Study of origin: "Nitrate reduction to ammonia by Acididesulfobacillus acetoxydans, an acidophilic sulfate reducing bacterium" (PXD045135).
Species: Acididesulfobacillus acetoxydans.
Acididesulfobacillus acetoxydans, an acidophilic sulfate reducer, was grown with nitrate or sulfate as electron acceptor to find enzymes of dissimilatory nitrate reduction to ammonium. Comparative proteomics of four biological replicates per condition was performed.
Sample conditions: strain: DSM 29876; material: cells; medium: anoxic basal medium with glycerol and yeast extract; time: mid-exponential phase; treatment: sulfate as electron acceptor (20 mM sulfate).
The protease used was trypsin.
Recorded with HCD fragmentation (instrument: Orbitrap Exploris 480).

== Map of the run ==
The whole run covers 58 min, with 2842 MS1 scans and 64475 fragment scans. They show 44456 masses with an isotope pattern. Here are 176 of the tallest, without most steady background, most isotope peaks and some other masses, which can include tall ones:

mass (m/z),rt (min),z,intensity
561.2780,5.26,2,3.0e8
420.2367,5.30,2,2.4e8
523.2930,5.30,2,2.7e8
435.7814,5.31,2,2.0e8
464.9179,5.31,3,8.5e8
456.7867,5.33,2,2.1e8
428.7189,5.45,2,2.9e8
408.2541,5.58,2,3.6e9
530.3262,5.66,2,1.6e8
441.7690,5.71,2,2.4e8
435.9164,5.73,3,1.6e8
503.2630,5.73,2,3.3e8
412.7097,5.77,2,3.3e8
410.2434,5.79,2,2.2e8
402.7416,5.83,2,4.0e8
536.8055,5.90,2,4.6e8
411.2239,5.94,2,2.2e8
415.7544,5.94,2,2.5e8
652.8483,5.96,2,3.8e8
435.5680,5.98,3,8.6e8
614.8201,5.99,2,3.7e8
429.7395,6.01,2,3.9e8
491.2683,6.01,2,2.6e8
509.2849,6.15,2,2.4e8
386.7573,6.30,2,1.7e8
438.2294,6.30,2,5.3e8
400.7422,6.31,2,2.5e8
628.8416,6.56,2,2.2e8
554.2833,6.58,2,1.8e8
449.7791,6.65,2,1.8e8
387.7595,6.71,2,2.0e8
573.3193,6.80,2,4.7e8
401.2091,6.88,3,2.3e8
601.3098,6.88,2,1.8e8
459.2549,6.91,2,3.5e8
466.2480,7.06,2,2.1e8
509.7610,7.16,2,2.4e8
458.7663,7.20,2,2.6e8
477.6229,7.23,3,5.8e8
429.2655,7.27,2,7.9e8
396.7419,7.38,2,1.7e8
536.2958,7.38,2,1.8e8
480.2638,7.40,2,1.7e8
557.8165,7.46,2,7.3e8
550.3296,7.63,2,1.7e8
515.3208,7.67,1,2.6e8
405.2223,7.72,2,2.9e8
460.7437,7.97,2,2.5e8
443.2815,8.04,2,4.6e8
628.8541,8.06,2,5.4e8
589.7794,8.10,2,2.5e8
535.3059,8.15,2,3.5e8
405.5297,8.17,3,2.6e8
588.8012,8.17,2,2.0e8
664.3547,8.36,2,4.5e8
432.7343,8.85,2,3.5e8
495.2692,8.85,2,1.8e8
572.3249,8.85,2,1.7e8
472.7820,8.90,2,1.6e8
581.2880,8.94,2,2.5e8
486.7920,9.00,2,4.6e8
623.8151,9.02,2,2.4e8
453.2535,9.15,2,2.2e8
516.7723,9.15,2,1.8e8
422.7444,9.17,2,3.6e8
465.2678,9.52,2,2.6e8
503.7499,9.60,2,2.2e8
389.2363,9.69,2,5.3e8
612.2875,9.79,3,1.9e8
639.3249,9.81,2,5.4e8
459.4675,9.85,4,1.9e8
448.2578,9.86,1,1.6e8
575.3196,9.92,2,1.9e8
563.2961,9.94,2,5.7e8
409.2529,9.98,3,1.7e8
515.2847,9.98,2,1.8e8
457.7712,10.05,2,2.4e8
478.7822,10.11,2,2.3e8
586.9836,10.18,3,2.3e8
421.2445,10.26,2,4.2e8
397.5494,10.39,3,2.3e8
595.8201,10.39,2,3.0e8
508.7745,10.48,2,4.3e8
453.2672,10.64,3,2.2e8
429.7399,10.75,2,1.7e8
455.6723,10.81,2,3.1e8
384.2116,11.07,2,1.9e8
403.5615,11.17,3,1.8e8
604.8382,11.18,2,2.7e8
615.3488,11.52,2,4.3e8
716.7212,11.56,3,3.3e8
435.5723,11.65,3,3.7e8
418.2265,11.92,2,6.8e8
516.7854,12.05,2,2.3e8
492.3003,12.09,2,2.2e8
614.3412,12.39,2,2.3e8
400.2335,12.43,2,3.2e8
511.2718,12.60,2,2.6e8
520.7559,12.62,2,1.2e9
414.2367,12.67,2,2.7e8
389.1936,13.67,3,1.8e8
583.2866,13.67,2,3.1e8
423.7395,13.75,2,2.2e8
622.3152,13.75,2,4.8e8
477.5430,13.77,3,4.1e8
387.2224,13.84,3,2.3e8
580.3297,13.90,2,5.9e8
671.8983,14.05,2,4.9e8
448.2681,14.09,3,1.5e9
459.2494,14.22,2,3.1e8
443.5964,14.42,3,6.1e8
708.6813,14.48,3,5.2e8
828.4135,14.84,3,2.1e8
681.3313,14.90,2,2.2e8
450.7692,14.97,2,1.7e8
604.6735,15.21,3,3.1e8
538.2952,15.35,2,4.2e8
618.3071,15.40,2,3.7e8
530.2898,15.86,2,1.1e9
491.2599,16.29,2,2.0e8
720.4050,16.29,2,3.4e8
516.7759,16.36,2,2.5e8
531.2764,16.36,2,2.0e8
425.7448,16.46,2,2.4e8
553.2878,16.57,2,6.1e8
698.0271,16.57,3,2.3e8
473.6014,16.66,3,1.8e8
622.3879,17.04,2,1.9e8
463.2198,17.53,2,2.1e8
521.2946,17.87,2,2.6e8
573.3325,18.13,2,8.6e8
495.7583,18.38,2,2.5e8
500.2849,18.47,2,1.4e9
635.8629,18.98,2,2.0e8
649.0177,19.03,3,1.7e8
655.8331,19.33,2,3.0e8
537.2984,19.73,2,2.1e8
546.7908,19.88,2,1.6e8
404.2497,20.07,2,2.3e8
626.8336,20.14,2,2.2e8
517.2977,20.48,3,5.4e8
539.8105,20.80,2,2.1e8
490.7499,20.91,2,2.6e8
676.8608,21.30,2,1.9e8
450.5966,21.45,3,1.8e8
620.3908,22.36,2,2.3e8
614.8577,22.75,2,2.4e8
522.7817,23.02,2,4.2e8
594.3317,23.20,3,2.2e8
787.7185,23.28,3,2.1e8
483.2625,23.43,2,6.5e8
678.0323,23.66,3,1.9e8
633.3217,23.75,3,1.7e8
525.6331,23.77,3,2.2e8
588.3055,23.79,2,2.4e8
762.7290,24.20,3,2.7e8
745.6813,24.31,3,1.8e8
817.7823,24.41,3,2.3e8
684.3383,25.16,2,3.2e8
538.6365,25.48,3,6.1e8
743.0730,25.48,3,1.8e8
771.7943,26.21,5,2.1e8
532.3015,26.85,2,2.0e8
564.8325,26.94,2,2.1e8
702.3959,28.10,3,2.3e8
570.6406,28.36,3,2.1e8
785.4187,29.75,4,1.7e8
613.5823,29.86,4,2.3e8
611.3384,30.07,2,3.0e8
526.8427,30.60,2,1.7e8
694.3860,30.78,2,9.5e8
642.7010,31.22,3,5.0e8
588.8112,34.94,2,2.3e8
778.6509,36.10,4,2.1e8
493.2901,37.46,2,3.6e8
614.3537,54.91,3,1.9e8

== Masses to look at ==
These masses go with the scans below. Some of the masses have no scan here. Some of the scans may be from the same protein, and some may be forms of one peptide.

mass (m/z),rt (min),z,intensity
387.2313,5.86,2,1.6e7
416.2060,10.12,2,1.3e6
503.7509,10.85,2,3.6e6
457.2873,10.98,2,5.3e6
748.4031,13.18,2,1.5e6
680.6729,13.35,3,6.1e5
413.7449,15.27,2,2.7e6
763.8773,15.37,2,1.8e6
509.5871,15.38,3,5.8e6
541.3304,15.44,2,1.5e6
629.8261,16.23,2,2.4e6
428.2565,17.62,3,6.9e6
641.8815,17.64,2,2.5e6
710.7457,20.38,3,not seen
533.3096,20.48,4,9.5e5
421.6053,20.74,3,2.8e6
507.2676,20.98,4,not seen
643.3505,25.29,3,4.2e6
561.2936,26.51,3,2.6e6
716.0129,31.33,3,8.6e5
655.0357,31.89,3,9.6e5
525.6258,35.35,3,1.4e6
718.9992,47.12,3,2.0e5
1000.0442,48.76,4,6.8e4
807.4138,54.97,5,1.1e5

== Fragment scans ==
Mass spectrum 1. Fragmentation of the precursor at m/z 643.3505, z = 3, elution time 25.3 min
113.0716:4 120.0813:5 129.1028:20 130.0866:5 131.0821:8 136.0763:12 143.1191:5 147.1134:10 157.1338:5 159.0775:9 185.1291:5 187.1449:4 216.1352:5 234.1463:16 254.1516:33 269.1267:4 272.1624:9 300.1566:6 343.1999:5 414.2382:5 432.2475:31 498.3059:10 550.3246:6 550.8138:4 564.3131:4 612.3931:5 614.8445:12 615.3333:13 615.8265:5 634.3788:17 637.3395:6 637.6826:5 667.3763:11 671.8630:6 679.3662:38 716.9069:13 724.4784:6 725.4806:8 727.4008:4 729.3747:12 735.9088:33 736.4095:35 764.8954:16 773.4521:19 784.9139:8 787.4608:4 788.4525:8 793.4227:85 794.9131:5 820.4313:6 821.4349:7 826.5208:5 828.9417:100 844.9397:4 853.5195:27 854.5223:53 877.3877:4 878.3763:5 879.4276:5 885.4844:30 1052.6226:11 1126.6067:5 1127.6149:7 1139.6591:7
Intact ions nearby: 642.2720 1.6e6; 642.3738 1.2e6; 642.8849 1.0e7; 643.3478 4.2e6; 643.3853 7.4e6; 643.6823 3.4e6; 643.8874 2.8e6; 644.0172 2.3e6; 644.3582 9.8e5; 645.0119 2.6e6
Proposed sequence: GTLADIEEQVQREGVRK (almost certain)
From: Cobalt-precorrin-4 C(11)-methyltransferase (DEACI_2575, A0A8S0WPG7)
Peak assignments:
828.9417: y14 2+
793.4227: y13 2+
679.3662: y11 2+
736.4095: y12 2+ 13C
254.1516: b3-H2O
735.9088: y12 2+
885.4844: y15 2+
129.1028: y1-H2O
614.8445: y10 2+
147.1134: y1
159.0775: b2
272.1624: b3
784.9139: y13-NH3 2+
131.0821: a2
820.4313: y14-NH3 2+
637.3395: prec-H2O 3+
550.3246: y9 2+
300.1566: int. LAD
157.1338: int. LA-CO
185.1291: int. LA
130.0866: y1-NH3
343.1999: b4
727.4008: y12-NH3 2+
Probable co-eluting peptide: RLIDILEPTSK/2 at m/z 642.88, with y2 234.1463, y4 432.2475, b4 498.3059, b6 724.4784, y7 787.4608, b7 853.5195

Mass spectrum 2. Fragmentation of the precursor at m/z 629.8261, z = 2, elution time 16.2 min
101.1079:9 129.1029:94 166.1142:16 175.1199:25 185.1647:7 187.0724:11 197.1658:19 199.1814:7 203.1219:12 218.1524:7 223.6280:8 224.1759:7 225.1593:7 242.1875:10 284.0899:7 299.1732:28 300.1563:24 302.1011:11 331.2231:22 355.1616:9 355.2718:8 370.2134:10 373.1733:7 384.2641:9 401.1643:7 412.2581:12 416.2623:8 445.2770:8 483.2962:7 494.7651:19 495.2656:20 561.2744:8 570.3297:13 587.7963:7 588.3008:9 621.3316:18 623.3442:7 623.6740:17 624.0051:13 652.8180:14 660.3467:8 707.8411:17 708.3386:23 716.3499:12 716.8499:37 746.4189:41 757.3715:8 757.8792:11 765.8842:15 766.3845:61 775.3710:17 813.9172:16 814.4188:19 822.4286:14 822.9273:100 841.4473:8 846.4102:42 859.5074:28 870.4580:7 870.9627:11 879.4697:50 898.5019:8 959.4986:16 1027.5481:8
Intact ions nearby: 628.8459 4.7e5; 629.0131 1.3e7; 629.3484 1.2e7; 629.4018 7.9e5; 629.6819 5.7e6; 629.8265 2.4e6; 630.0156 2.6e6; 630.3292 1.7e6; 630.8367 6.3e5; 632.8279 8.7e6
Proposed sequence: DALIADSAQAAGR (highly likely)
From: Major facilitator superfamily transporter (DEACI_2100, A0A8S0VX05)
Peak assignments:
846.4102: y9
175.1199: y1
300.1563: b3
775.3710: y8
959.4986: y10
187.0724: b2
660.3467: y7
757.3715: b8

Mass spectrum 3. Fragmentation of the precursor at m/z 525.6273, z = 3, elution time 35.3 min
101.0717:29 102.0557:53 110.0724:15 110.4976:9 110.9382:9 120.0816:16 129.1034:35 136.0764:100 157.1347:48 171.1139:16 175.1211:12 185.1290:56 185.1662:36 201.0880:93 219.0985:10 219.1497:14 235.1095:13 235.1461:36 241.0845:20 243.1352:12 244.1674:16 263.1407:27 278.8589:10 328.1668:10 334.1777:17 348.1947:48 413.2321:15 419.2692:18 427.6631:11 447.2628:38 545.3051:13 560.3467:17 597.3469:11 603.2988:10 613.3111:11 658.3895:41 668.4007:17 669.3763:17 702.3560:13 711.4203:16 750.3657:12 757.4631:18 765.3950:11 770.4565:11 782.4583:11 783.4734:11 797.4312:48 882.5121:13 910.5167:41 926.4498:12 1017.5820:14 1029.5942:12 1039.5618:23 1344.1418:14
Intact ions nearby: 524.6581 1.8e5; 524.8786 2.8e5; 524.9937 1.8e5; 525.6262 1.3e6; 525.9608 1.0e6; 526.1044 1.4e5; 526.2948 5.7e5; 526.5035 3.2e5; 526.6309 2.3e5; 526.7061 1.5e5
Proposed sequence: LAYVLEAIRQAQEA (almost certain)
From: Large ribosomal subunit protein uL10 (rplJ, A0A8S0WWA0)
Peak assignments:
136.0764: Imm-Y
201.0880: y2-H2O
185.1290: b2
102.0557: Imm-E
157.1347: a2
797.4312: y7-H2O
348.1947: b3
447.2628: b4
101.0717: Imm-Q
419.2692: a4
334.1777: int. AYV
560.3467: b5
702.3560: y6
219.0985: y2

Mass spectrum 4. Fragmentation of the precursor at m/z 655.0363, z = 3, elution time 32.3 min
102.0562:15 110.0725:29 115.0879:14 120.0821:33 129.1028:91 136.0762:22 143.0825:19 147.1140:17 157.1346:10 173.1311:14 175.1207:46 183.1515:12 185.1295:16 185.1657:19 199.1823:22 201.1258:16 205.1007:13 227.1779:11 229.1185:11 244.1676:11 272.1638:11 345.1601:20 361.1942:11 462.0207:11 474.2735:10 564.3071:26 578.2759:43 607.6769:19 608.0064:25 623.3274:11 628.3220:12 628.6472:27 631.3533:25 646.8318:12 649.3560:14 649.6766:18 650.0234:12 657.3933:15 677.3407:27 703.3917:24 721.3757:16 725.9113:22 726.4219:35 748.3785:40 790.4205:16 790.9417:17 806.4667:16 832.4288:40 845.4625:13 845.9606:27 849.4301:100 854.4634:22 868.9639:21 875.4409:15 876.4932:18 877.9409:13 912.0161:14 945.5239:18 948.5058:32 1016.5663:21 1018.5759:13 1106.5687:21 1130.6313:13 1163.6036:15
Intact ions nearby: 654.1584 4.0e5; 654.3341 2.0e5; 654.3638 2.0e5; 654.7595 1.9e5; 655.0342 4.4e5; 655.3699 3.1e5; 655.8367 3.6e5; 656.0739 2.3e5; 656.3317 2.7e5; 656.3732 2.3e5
Proposed sequence: AALQEHALLALEDKVWR (almost certain)
From: Protein-arginine kinase (mcsB, A0A8S0WEE4)
Peak assignments:
175.1207: y1
832.4288: y6
110.0725: Imm-H
845.9606: y14-NH3 2+
608.0064: y15 3+ 13C
631.3533: y16 3+
703.3917: y5
854.4634: y14 2+
725.9113: y12 2+
1016.5663: y8
143.0825: b2
607.6769: y15 3+
945.5239: y7
721.3757: b7
790.4205: y13 2+
102.0562: Imm-E
657.3933: y11 2+
649.3560: prec-NH3 3+
115.0879: a2
845.4625: y14-H2O 2+
1018.5759: b10
361.1942: y2
474.2735: b9 2+
Probable co-eluting peptide: FGGTVTAVSMGGAR/2 at m/z 655.83, with b2 205.1007, y6 578.2759, y7 677.3407, y8 748.3785, y9 849.4301, y10 948.5058, y12 1106.5687

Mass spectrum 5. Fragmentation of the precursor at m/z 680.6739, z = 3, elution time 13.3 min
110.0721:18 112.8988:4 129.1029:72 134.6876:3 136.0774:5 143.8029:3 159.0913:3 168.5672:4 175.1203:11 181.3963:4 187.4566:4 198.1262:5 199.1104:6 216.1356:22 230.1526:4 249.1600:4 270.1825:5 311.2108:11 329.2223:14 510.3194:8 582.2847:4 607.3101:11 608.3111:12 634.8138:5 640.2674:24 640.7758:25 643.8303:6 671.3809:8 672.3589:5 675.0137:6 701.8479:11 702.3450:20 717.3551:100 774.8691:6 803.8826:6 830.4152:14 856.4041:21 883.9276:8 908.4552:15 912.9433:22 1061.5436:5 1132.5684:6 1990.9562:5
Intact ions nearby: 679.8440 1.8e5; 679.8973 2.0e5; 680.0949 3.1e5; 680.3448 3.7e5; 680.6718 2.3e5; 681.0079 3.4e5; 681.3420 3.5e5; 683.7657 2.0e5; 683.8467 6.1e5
Proposed sequence: SKLYDPGFSHGYRQGKAE (highly likely)
From: Cobalt-precorrin-4 C(11)-methyltransferase (DEACI_2575, A0A8S0WPG7)
Peak assignments:
717.3551: y13 2+
216.1356: b2
912.9433: y16 2+
856.4041: y15 2+
110.0721: Imm-H
908.4552: b8
329.2223: b3
311.2108: b3-H2O
607.3101: b5
1132.5684: y10
774.8691: y14 2+
199.1104: b2-NH3
136.0774: Imm-Y
198.1262: b2-H2O

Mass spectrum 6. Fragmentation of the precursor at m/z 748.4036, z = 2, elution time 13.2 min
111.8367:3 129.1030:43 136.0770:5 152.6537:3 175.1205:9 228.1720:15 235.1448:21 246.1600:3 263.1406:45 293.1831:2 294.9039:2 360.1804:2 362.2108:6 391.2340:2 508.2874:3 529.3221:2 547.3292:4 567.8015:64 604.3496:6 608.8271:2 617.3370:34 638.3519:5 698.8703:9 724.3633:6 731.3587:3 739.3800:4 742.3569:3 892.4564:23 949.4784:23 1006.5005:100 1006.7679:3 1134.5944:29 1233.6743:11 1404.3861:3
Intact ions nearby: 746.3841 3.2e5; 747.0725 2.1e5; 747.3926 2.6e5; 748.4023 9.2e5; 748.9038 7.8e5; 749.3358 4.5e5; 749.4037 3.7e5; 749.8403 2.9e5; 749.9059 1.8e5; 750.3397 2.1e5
Proposed sequence: VYVKGGPASEYVAR (almost certain)
From: Protein tex (DEACI_0626, A0A8S0WX42)
Peak assignments:
1006.5005: y10
567.8015: y11 2+
263.1406: b2
617.3370: y12 2+
1134.5944: y11
949.4784: y9
892.4564: y8
235.1448: a2
228.1720: int. VK
1233.6743: y12
175.1205: y1
698.8703: y13 2+
724.3633: y6
362.2108: b3
604.3496: b6
136.0770: Imm-Y
547.3292: b5
508.2874: y4
246.1600: y2
391.2340: int. YVK
529.3221: b5-H2O
608.8271: y12-NH3 2+

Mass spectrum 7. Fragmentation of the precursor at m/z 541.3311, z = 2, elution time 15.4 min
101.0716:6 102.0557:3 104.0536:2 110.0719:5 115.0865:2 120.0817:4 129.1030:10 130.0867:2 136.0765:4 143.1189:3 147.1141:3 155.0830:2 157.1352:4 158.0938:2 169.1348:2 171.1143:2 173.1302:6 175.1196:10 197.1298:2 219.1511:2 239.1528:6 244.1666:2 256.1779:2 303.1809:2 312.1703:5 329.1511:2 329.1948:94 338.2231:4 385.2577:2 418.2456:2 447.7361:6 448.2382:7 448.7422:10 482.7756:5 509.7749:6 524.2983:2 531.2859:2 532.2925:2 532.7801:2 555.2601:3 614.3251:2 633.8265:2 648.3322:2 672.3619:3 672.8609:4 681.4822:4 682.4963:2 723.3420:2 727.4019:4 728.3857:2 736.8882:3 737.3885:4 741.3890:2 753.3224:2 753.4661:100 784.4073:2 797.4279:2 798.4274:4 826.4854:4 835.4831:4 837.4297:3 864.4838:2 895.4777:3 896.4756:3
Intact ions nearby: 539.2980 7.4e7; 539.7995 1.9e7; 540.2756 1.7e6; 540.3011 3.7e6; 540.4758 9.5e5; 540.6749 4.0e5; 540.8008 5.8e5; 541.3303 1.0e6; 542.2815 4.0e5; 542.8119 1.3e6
Proposed sequence: VRVIGLDPGR (almost certain)
From: Protein tex (DEACI_0626, A0A8S0WX42)
Peak assignments:
753.4661: b7
329.1948: y3
175.1196: y1
239.1528: b2-NH3
312.1703: y3-NH3
826.4854: y8
338.2231: b3-NH3
143.1189: int. IG-CO
256.1779: b2
171.1143: int. IG
155.0830: int. PG
158.0938: y1-NH3
614.3251: y6

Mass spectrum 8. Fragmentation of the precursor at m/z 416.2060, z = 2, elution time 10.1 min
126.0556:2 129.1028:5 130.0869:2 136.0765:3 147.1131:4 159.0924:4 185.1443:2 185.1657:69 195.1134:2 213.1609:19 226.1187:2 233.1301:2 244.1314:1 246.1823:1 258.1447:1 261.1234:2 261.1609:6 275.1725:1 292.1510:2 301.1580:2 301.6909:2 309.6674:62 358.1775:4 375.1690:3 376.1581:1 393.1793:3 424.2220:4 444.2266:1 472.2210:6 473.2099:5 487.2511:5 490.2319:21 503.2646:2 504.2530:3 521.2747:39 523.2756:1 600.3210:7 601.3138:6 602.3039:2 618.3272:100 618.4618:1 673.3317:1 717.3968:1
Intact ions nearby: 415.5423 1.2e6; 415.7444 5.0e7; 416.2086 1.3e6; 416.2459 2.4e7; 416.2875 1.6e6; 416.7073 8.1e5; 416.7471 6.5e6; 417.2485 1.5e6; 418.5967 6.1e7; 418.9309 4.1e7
Proposed sequence: ASWPDQK (highly likely)
From: Cobalt-precorrin-4 C(11)-methyltransferase (DEACI_2575, A0A8S0WPG7)
Peak assignments:
129.1028: y1-H2O
487.2511: y4
147.1131: y1
159.0924: Imm-W
130.0869: y1-NH3
244.1314: y4 2+
258.1447: y2-NH3
673.3317: y5
275.1725: y2

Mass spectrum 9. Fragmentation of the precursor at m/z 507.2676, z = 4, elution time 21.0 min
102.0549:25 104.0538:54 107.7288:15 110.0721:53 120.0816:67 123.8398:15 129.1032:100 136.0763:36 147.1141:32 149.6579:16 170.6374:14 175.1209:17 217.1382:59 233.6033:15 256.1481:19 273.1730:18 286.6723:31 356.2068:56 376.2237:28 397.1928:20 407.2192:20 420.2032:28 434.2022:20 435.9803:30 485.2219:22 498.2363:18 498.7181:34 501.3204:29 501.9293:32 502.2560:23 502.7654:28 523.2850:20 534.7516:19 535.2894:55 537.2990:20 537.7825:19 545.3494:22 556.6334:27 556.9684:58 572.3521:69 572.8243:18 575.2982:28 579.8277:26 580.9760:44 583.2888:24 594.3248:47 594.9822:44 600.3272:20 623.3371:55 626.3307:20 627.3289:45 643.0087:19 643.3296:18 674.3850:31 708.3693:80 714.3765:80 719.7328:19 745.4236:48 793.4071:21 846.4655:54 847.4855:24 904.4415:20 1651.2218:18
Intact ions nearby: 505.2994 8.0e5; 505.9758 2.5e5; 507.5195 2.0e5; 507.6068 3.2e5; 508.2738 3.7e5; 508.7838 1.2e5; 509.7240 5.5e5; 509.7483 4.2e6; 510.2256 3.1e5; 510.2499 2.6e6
Proposed sequence: MLNHEEKAQVTAEIREK (almost certain)
From: Large ribosomal subunit protein uL10 (rplJ, A0A8S0WWA0)
Peak assignments:
129.1032: y1-H2O
217.1382: a2
846.4655: y7
104.0538: Imm-M
110.0721: Imm-H
745.4236: y6
147.1141: y1
674.3850: y5
502.7654: prec-H2O 4+
556.6334: y14 3+
102.0549: Imm-E
545.3494: y4
537.2990: y9 2+
273.1730: y4 2+
572.8243: y10 2+
Probable co-eluting peptide: ARQPFNVNAFTQK/3 at m/z 507.61, with b3 356.2068, y3 376.2237, y5 594.3248, b5 600.3272, y6 708.3693, b6 714.3765

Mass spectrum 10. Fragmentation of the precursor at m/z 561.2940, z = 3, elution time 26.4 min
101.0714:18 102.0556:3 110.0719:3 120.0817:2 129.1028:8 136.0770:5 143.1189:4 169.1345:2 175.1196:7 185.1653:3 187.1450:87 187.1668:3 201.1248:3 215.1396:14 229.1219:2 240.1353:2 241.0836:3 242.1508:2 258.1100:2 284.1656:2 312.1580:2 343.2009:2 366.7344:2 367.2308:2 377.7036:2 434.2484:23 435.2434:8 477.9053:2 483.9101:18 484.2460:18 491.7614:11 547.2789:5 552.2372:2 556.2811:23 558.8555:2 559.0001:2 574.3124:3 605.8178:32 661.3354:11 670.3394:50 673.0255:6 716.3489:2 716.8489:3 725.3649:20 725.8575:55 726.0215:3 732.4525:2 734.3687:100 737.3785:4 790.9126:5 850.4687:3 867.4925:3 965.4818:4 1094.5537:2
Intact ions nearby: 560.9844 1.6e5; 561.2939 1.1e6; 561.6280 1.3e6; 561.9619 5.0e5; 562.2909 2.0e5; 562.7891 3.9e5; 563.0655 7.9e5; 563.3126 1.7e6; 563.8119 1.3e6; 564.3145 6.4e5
Proposed sequence: TLQEVEDLYRPYR (almost certain)
From: Protein tex (DEACI_0626, A0A8S0WX42)
Peak assignments:
734.3687: y11 2+
187.1450: a2
725.8575: y11-NH3 2+
670.3394: y10 2+
605.8178: y9 2+
556.2811: y8 2+
434.2484: y6 2+
725.3649: y11-H2O 2+
101.0714: Imm-Q
215.1396: b2
491.7614: y7 2+
661.3354: y10-H2O 2+
435.2434: y3
175.1196: y1
547.2789: y8-H2O 2+
136.0770: Imm-Y
790.9126: y12 2+
737.3785: y5-NH3
965.4818: y7-NH3
867.4925: y6
574.3124: y4-NH3
850.4687: y6-NH3
201.1248: int. EV-CO
102.0556: Imm-E
258.1100: int. QE
377.7036: y5 2+
242.1508: int. LQ
343.2009: b3
229.1219: int. EV

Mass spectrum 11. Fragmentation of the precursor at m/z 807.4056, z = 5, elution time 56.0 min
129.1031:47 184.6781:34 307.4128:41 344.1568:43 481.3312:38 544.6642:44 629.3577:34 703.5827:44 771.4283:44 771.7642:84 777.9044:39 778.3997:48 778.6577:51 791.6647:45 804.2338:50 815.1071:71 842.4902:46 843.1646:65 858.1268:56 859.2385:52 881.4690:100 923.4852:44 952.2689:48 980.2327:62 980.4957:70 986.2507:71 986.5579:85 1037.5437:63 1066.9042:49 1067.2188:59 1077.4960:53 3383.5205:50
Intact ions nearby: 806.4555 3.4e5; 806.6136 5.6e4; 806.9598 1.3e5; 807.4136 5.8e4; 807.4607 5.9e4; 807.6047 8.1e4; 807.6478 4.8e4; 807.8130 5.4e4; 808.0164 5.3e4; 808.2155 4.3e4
Proposed sequence: no peptide assigned

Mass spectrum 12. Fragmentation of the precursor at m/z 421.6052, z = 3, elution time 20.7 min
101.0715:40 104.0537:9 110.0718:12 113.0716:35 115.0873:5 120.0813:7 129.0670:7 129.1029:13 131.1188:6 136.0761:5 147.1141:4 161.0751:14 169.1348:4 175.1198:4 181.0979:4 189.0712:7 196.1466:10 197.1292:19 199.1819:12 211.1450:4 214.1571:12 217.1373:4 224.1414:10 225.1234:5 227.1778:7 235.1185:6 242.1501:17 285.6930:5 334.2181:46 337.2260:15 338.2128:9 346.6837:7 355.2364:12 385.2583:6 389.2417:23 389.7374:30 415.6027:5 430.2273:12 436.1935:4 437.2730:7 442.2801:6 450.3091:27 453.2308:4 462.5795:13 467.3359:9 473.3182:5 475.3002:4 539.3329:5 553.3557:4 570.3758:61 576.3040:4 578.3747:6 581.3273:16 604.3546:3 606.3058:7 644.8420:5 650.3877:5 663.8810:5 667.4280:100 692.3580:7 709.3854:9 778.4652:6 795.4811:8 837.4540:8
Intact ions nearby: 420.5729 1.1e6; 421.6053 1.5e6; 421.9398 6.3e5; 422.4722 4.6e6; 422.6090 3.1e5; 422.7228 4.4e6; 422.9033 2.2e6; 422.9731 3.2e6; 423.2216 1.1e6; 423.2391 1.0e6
Proposed sequence: QLLLQPPLRGK (almost certain)
From: Protein tex (DEACI_0626, A0A8S0WX42)
Peak assignments:
667.4280: y6
570.3758: y5
334.2181: y6 2+
101.0715: a1
389.7374: y7-NH3 2+
450.3091: b4-H2O
242.1501: b2
337.2260: b3-H2O
129.1029: y1-H2O
355.2364: b3
214.1571: a2
199.1819: int. LL-CO
224.1414: b2-H2O
338.2128: b3-NH3
795.4811: y7
227.1778: int. LL
578.3747: b5-H2O
778.4652: y7-NH3
415.6027: prec-H2O 3+
285.6930: y5 2+
225.1234: b2-NH3
473.3182: y4
147.1141: y1
211.1450: int. PL
553.3557: y5-NH3

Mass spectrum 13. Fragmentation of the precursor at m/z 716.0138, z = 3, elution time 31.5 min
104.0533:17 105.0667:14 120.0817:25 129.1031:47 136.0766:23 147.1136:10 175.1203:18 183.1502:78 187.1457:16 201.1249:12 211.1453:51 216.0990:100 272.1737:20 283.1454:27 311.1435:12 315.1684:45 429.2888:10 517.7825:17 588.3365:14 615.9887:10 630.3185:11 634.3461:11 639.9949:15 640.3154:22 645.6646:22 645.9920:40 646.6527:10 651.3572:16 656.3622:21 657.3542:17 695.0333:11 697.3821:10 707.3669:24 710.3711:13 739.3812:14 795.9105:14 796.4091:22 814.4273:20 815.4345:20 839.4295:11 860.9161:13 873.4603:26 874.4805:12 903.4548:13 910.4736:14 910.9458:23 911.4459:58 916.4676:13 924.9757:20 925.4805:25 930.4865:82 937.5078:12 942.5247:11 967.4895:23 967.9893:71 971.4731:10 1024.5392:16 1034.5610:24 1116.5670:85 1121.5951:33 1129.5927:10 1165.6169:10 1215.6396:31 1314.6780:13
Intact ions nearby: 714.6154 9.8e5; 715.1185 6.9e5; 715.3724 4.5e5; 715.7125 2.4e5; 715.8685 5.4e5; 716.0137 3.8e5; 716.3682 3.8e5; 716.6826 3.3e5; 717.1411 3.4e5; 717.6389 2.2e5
Proposed sequence: not identified

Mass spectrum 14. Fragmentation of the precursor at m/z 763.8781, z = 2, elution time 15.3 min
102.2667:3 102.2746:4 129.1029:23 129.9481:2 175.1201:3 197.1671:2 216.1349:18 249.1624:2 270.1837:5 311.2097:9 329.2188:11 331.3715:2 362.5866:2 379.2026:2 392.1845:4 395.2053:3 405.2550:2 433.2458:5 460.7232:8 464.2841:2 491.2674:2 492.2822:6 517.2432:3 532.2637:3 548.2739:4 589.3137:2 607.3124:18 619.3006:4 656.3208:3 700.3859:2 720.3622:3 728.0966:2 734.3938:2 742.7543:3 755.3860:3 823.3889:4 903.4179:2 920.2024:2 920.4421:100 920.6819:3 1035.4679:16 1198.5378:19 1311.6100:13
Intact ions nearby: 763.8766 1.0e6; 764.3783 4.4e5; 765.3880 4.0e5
Against scan 5, the neutral mass is about 513.26 Da lighter. The peaks in common include scan 5's b2, b3 and b5. Moved by the same mass, divided by the ion's charge: that scan's y10 to 619.3006 (y5 here), y13 2+ to 460.7232 (y8 2+ here), y16 2+ to 656.3208 (y11 2+ here).
Proposed sequence: SKLYDPGFSHGYR (almost certain)
From: Cobalt-precorrin-4 C(11)-methyltransferase (DEACI_2575, A0A8S0WPG7)
Peak assignments:
920.4421: y8
1198.5378: y10
216.1349: b2
607.3124: b5
1035.4679: y9
1311.6100: y11
329.2188: b3
311.2097: b3-H2O
460.7232: y8 2+
492.2822: b4
619.3006: y5
823.3889: y7
392.1845: int. LYD
395.2053: y3
532.2637: y4
175.1201: y1
720.3622: y12 2+
656.3208: y11 2+
903.4179: y8-NH3

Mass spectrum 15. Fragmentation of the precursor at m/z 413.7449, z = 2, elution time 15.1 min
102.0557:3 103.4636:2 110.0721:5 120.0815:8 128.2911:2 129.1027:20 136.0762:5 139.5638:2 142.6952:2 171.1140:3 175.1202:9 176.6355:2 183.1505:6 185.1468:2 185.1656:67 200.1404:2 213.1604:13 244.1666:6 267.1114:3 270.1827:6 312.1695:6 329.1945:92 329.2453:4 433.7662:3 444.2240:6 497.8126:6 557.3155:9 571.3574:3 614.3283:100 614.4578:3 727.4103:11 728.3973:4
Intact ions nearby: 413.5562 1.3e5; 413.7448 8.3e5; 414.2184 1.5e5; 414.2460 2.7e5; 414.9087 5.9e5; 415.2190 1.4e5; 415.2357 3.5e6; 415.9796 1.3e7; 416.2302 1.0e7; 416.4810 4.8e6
Against scan 7, this peptide measures about 255.17 Da lighter. Shared peaks include scan 7's y1, y3 and y6.
Proposed sequence: VIGLDPGR (almost certain)
From: Protein tex (DEACI_0626, A0A8S0WX42)
Peak assignments:
614.3283: y6
329.1945: y3
185.1656: a2
213.1604: b2
727.4103: y7
175.1202: y1
270.1827: b3
444.2240: y4
312.1695: y3-NH3
171.1140: int. IG

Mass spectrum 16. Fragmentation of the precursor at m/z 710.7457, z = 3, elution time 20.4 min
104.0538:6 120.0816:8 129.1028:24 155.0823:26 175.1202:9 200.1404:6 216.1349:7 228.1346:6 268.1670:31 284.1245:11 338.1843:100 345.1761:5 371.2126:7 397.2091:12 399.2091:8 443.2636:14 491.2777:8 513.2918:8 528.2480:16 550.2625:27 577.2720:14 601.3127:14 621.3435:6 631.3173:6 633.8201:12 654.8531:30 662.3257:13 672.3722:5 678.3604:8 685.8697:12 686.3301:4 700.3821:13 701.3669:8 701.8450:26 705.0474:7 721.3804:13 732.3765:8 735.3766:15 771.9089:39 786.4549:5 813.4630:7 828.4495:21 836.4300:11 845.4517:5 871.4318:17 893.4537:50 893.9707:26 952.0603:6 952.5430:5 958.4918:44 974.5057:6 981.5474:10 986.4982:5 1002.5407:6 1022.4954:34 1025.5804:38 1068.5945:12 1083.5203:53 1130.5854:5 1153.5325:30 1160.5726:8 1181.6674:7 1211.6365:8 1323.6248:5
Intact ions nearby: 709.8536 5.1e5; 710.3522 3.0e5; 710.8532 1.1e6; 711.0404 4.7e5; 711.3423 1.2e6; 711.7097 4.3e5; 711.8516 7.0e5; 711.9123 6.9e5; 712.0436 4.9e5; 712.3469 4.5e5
Proposed sequence: QVLTEKHLISPALVNSPAGR (highly likely)
From: Protein-arginine kinase (mcsB, A0A8S0WEE4)
Peak assignments:
601.3127: y6
700.3821: y7
1068.5945: y11
981.5474: y10
175.1202: y1
491.2777: y10 2+
1181.6674: y12
813.4630: y8
200.1404: a2
228.1346: b2
952.0603: y18 2+
Probable co-eluting peptide: FNGEELTGMPAQK/2 at m/z 711.34, with y4 443.2636, y7 732.3765, y9 974.5057, y11 1160.5726

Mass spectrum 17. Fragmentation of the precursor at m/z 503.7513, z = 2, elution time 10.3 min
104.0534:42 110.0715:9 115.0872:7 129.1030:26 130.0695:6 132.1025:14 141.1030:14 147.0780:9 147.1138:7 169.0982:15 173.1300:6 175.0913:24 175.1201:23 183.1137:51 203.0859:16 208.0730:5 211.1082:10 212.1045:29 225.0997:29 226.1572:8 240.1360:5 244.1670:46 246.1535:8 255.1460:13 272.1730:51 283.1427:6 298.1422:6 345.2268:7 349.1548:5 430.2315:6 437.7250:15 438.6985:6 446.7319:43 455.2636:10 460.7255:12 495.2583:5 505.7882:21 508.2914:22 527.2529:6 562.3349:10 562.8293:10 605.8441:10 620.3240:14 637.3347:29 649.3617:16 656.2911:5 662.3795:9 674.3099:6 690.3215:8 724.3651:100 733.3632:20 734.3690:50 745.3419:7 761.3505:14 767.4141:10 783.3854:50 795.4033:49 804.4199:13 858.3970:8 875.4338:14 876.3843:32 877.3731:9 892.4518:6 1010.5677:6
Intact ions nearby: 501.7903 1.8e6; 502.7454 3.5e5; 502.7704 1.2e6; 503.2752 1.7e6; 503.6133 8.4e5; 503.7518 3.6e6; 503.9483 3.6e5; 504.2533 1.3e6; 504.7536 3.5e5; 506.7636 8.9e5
Against scan 6, the neutral mass is about 489.30 Da lighter. Shared peaks include scan 6's y1, y4, y6 and y8.
Proposed sequence: GGPASEYVAR (almost certain)
From: Protein tex (DEACI_0626, A0A8S0WX42)
Peak assignments:
724.3651: y6
795.4033: y7
446.7319: y8 2+
212.1045: b3
637.3347: y5
175.1201: y1
508.2914: y4
437.7250: y8-H2O 2+
875.4338: y8-NH3
761.3505: b8
255.1460: a4
345.2268: y3
892.4518: y8
283.1427: b4

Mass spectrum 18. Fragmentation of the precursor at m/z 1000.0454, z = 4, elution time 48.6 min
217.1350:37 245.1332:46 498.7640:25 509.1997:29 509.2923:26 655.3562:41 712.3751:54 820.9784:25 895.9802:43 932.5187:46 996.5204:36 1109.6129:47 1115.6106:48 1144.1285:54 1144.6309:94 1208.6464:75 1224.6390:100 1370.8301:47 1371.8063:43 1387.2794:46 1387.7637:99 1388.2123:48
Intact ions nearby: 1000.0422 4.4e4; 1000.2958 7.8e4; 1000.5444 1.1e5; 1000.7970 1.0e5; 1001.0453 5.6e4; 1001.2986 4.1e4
Proposed sequence: RAAQEVGVQGLDPFLEGPTAVAFSADPVAPAKILSEFAK (highly likely)
From: Large ribosomal subunit protein uL10 (rplJ, A0A8S0WWA0)
Peak assignments:
1224.6390: b12
1144.6309: y23 2+ 13C
1208.6464: y24 2+
1144.1285: y23 2+
712.3751: b7
1115.6106: y22 2+
1109.6129: b11
1370.8301: y13
895.9802: y17 2+
655.3562: b6
996.5204: b10
498.7640: b10 2+

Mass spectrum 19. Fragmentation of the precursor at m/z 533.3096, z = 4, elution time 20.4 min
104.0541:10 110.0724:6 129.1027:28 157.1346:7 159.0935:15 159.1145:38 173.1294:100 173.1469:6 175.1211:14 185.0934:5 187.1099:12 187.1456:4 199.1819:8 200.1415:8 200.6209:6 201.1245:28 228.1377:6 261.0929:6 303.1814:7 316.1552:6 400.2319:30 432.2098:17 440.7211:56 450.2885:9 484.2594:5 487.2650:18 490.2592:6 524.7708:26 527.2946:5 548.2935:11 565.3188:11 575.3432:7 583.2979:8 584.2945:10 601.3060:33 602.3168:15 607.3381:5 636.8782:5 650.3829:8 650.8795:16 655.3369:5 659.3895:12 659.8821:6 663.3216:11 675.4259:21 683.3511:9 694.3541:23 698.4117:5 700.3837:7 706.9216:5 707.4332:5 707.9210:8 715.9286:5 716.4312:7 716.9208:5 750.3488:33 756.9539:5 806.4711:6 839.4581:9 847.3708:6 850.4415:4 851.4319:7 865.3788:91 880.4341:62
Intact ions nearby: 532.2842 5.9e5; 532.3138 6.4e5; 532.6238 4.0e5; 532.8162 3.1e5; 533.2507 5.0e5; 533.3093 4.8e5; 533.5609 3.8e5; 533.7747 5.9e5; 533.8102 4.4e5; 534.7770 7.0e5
The same neutral mass as scan 16, in a different charge state and at about the same time. Recurring here: scan 16's b2, y1, y6 and y7.
Proposed sequence: QVLTEKHLISPALVNSPAGR (highly likely)
From: Protein-arginine kinase (mcsB, A0A8S0WEE4)
Peak assignments:
601.3060: y6
400.2319: y4
487.2650: y5
650.8795: b12-NH3 2+
175.1211: y1
659.3895: b12 2+
584.2945: y6-NH3
683.3511: y7-NH3
650.3829: b12-H2O 2+
583.2979: y6-H2O
200.1415: a2
716.4312: b13 2+ 13C
575.3432: b10 2+
303.1814: y3
700.3837: y7
110.0724: Imm-H
228.1377: b2
200.6209: y4 2+
706.9216: b13-H2O 2+
715.9286: b13 2+
756.9539: b14-NH3 2+

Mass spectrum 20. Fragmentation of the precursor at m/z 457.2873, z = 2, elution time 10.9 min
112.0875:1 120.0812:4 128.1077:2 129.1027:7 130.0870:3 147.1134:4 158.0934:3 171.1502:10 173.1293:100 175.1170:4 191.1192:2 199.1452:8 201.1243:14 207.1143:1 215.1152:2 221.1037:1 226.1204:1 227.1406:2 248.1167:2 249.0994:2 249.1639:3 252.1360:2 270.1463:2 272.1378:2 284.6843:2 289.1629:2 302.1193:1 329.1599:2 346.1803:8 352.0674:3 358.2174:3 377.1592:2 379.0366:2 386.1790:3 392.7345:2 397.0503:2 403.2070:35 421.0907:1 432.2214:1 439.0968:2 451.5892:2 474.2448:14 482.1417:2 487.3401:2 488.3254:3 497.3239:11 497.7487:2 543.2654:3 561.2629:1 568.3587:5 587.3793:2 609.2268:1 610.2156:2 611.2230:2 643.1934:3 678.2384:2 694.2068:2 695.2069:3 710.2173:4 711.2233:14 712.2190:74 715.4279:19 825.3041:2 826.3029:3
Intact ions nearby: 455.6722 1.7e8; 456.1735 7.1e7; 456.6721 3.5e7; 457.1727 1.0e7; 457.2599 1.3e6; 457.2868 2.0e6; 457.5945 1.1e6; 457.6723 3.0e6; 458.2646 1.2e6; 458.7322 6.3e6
Proposed sequence: unidentified

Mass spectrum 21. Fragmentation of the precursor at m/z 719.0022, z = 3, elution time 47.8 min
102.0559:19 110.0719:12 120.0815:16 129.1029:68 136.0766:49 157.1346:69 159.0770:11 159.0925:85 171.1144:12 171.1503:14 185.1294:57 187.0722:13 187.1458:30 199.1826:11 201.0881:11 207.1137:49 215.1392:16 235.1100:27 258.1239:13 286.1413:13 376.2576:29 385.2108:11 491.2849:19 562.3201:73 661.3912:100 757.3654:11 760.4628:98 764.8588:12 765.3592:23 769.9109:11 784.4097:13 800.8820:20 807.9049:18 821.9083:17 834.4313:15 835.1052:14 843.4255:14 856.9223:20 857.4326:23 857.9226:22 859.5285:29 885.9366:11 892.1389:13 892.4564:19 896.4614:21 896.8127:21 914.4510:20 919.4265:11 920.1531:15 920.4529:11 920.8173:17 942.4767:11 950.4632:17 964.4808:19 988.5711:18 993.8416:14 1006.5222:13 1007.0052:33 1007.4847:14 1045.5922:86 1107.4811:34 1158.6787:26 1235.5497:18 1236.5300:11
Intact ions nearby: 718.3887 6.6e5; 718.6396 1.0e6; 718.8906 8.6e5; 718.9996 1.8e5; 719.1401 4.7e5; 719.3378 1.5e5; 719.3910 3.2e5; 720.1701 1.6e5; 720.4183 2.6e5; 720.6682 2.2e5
Proposed sequence: not identified
Several fragments fit a peptide of similar m/z: IAWEEAEHASKFAELLGEVVVADTKK/4 at m/z 718.39, with b2 185.1294, y3 376.2576, y4 491.2849, y5 562.3201, y6 661.3912, y8 859.5285, y9 988.5711, y10 1045.5922, y11 1158.6787

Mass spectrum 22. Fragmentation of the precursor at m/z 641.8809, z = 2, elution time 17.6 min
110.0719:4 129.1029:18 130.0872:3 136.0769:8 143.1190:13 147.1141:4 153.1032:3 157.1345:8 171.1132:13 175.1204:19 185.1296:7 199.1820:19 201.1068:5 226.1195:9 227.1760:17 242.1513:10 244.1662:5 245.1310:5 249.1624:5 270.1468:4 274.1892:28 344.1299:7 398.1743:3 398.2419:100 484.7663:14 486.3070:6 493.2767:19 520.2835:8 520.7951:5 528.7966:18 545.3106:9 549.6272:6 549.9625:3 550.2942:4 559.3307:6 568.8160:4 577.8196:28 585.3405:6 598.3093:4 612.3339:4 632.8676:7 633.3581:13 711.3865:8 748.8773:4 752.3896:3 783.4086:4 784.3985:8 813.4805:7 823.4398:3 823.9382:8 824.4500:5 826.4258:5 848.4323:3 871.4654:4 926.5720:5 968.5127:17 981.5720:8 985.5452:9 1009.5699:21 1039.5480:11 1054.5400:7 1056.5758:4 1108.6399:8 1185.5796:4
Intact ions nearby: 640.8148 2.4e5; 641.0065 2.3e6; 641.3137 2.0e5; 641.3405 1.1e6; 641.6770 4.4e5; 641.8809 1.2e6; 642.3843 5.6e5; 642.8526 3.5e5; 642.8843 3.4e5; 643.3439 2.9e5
Proposed sequence: LIAPSIEREVR (almost certain)
From: Protein tex (DEACI_0626, A0A8S0WX42)
Peak assignments:
274.1892: y2
1009.5699: b9
493.2767: y8 2+
199.1820: a2
175.1204: y1
528.7966: y9 2+
227.1760: b2
968.5127: y8-NH3
484.7663: y8-NH3 2+
633.3581: prec-NH3 2+
1039.5480: y9-NH3
985.5452: y8
1108.6399: b10
981.5720: a9
520.2835: y9-NH3 2+
632.8676: prec-H2O 2+
559.3307: y4
585.3405: y10 2+
871.4654: y7-NH3
1056.5758: y9

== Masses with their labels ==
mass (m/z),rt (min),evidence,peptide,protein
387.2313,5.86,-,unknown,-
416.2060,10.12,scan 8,ASWPDQK,Cobalt-precorrin-4 C(11)-methyltransferase (A0A8S0WPG7)
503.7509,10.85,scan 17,GGPASEYVAR,Protein tex (A0A8S0WX42)
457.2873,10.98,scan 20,unknown,-
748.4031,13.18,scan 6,VYVKGGPASEYVAR,Protein tex (A0A8S0WX42)
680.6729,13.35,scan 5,SKLYDPGFSHGYRQGKAE,Cobalt-precorrin-4 C(11)-methyltransferase (A0A8S0WPG7)
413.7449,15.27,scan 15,VIGLDPGR,Protein tex (A0A8S0WX42)
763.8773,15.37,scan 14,SKLYDPGFSHGYR,Cobalt-precorrin-4 C(11)-methyltransferase (A0A8S0WPG7)
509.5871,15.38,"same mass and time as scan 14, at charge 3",SKLYDPGFSHGYR,Cobalt-precorrin-4 C(11)-methyltransferase (A0A8S0WPG7)
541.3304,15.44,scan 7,VRVIGLDPGR,Protein tex (A0A8S0WX42)
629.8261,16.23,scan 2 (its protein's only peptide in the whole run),DALIADSAQAAGR,Major facilitator superfamily transporter (A0A8S0VX05) (rests on one peptide)
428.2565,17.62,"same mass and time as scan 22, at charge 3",LIAPSIEREVR,Protein tex (A0A8S0WX42)
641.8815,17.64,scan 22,LIAPSIEREVR,Protein tex (A0A8S0WX42)
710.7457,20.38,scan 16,QVLTEKHLISPALVNSPAGR,mcsB
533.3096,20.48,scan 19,QVLTEKHLISPALVNSPAGR,mcsB
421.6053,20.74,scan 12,QLLLQPPLRGK,Protein tex (A0A8S0WX42)
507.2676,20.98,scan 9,MLNHEEKAQVTAEIREK,rplJ
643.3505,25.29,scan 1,GTLADIEEQVQREGVRK,Cobalt-precorrin-4 C(11)-methyltransferase (A0A8S0WPG7)
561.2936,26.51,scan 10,TLQEVEDLYRPYR,Protein tex (A0A8S0WX42)
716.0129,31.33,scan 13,unknown,-
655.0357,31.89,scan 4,AALQEHALLALEDKVWR,mcsB
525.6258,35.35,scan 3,LAYVLEAIRQAQEA,rplJ
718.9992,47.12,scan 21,unknown,-
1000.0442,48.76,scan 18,RAAQEVGVQGLDPFLEGPTAVAFSADPVAPAKILSEFAK,rplJ
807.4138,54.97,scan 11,unknown,-

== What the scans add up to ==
- Scans 1, 5, 8 and 14: 4 peptides of Cobalt-precorrin-4 C(11)-methyltransferase (DEACI_2575, A0A8S0WPG7). These scans cover residues 194-200, 204-220 and 237-254 of its 254 residues.
- Scans 3, 9 and 18: 3 peptides of Large ribosomal subunit protein uL10 (rplJ, A0A8S0WWA0). These scans cover residues 1-17, 61-99 and 159-172 of its 172 residues.
- Scans 4, 16 and 19: 2 peptides of Protein-arginine kinase (mcsB, A0A8S0WEE4). These scans cover residues 105-124 and 276-292 of its 374 residues.
- Scans 6, 7, 10, 12, 15, 17 and 22: 7 peptides of Protein tex (DEACI_0626, A0A8S0WX42). These scans cover residues 118-130, 274-287, 296-306, 327-337 and 719-728 of its 738 residues.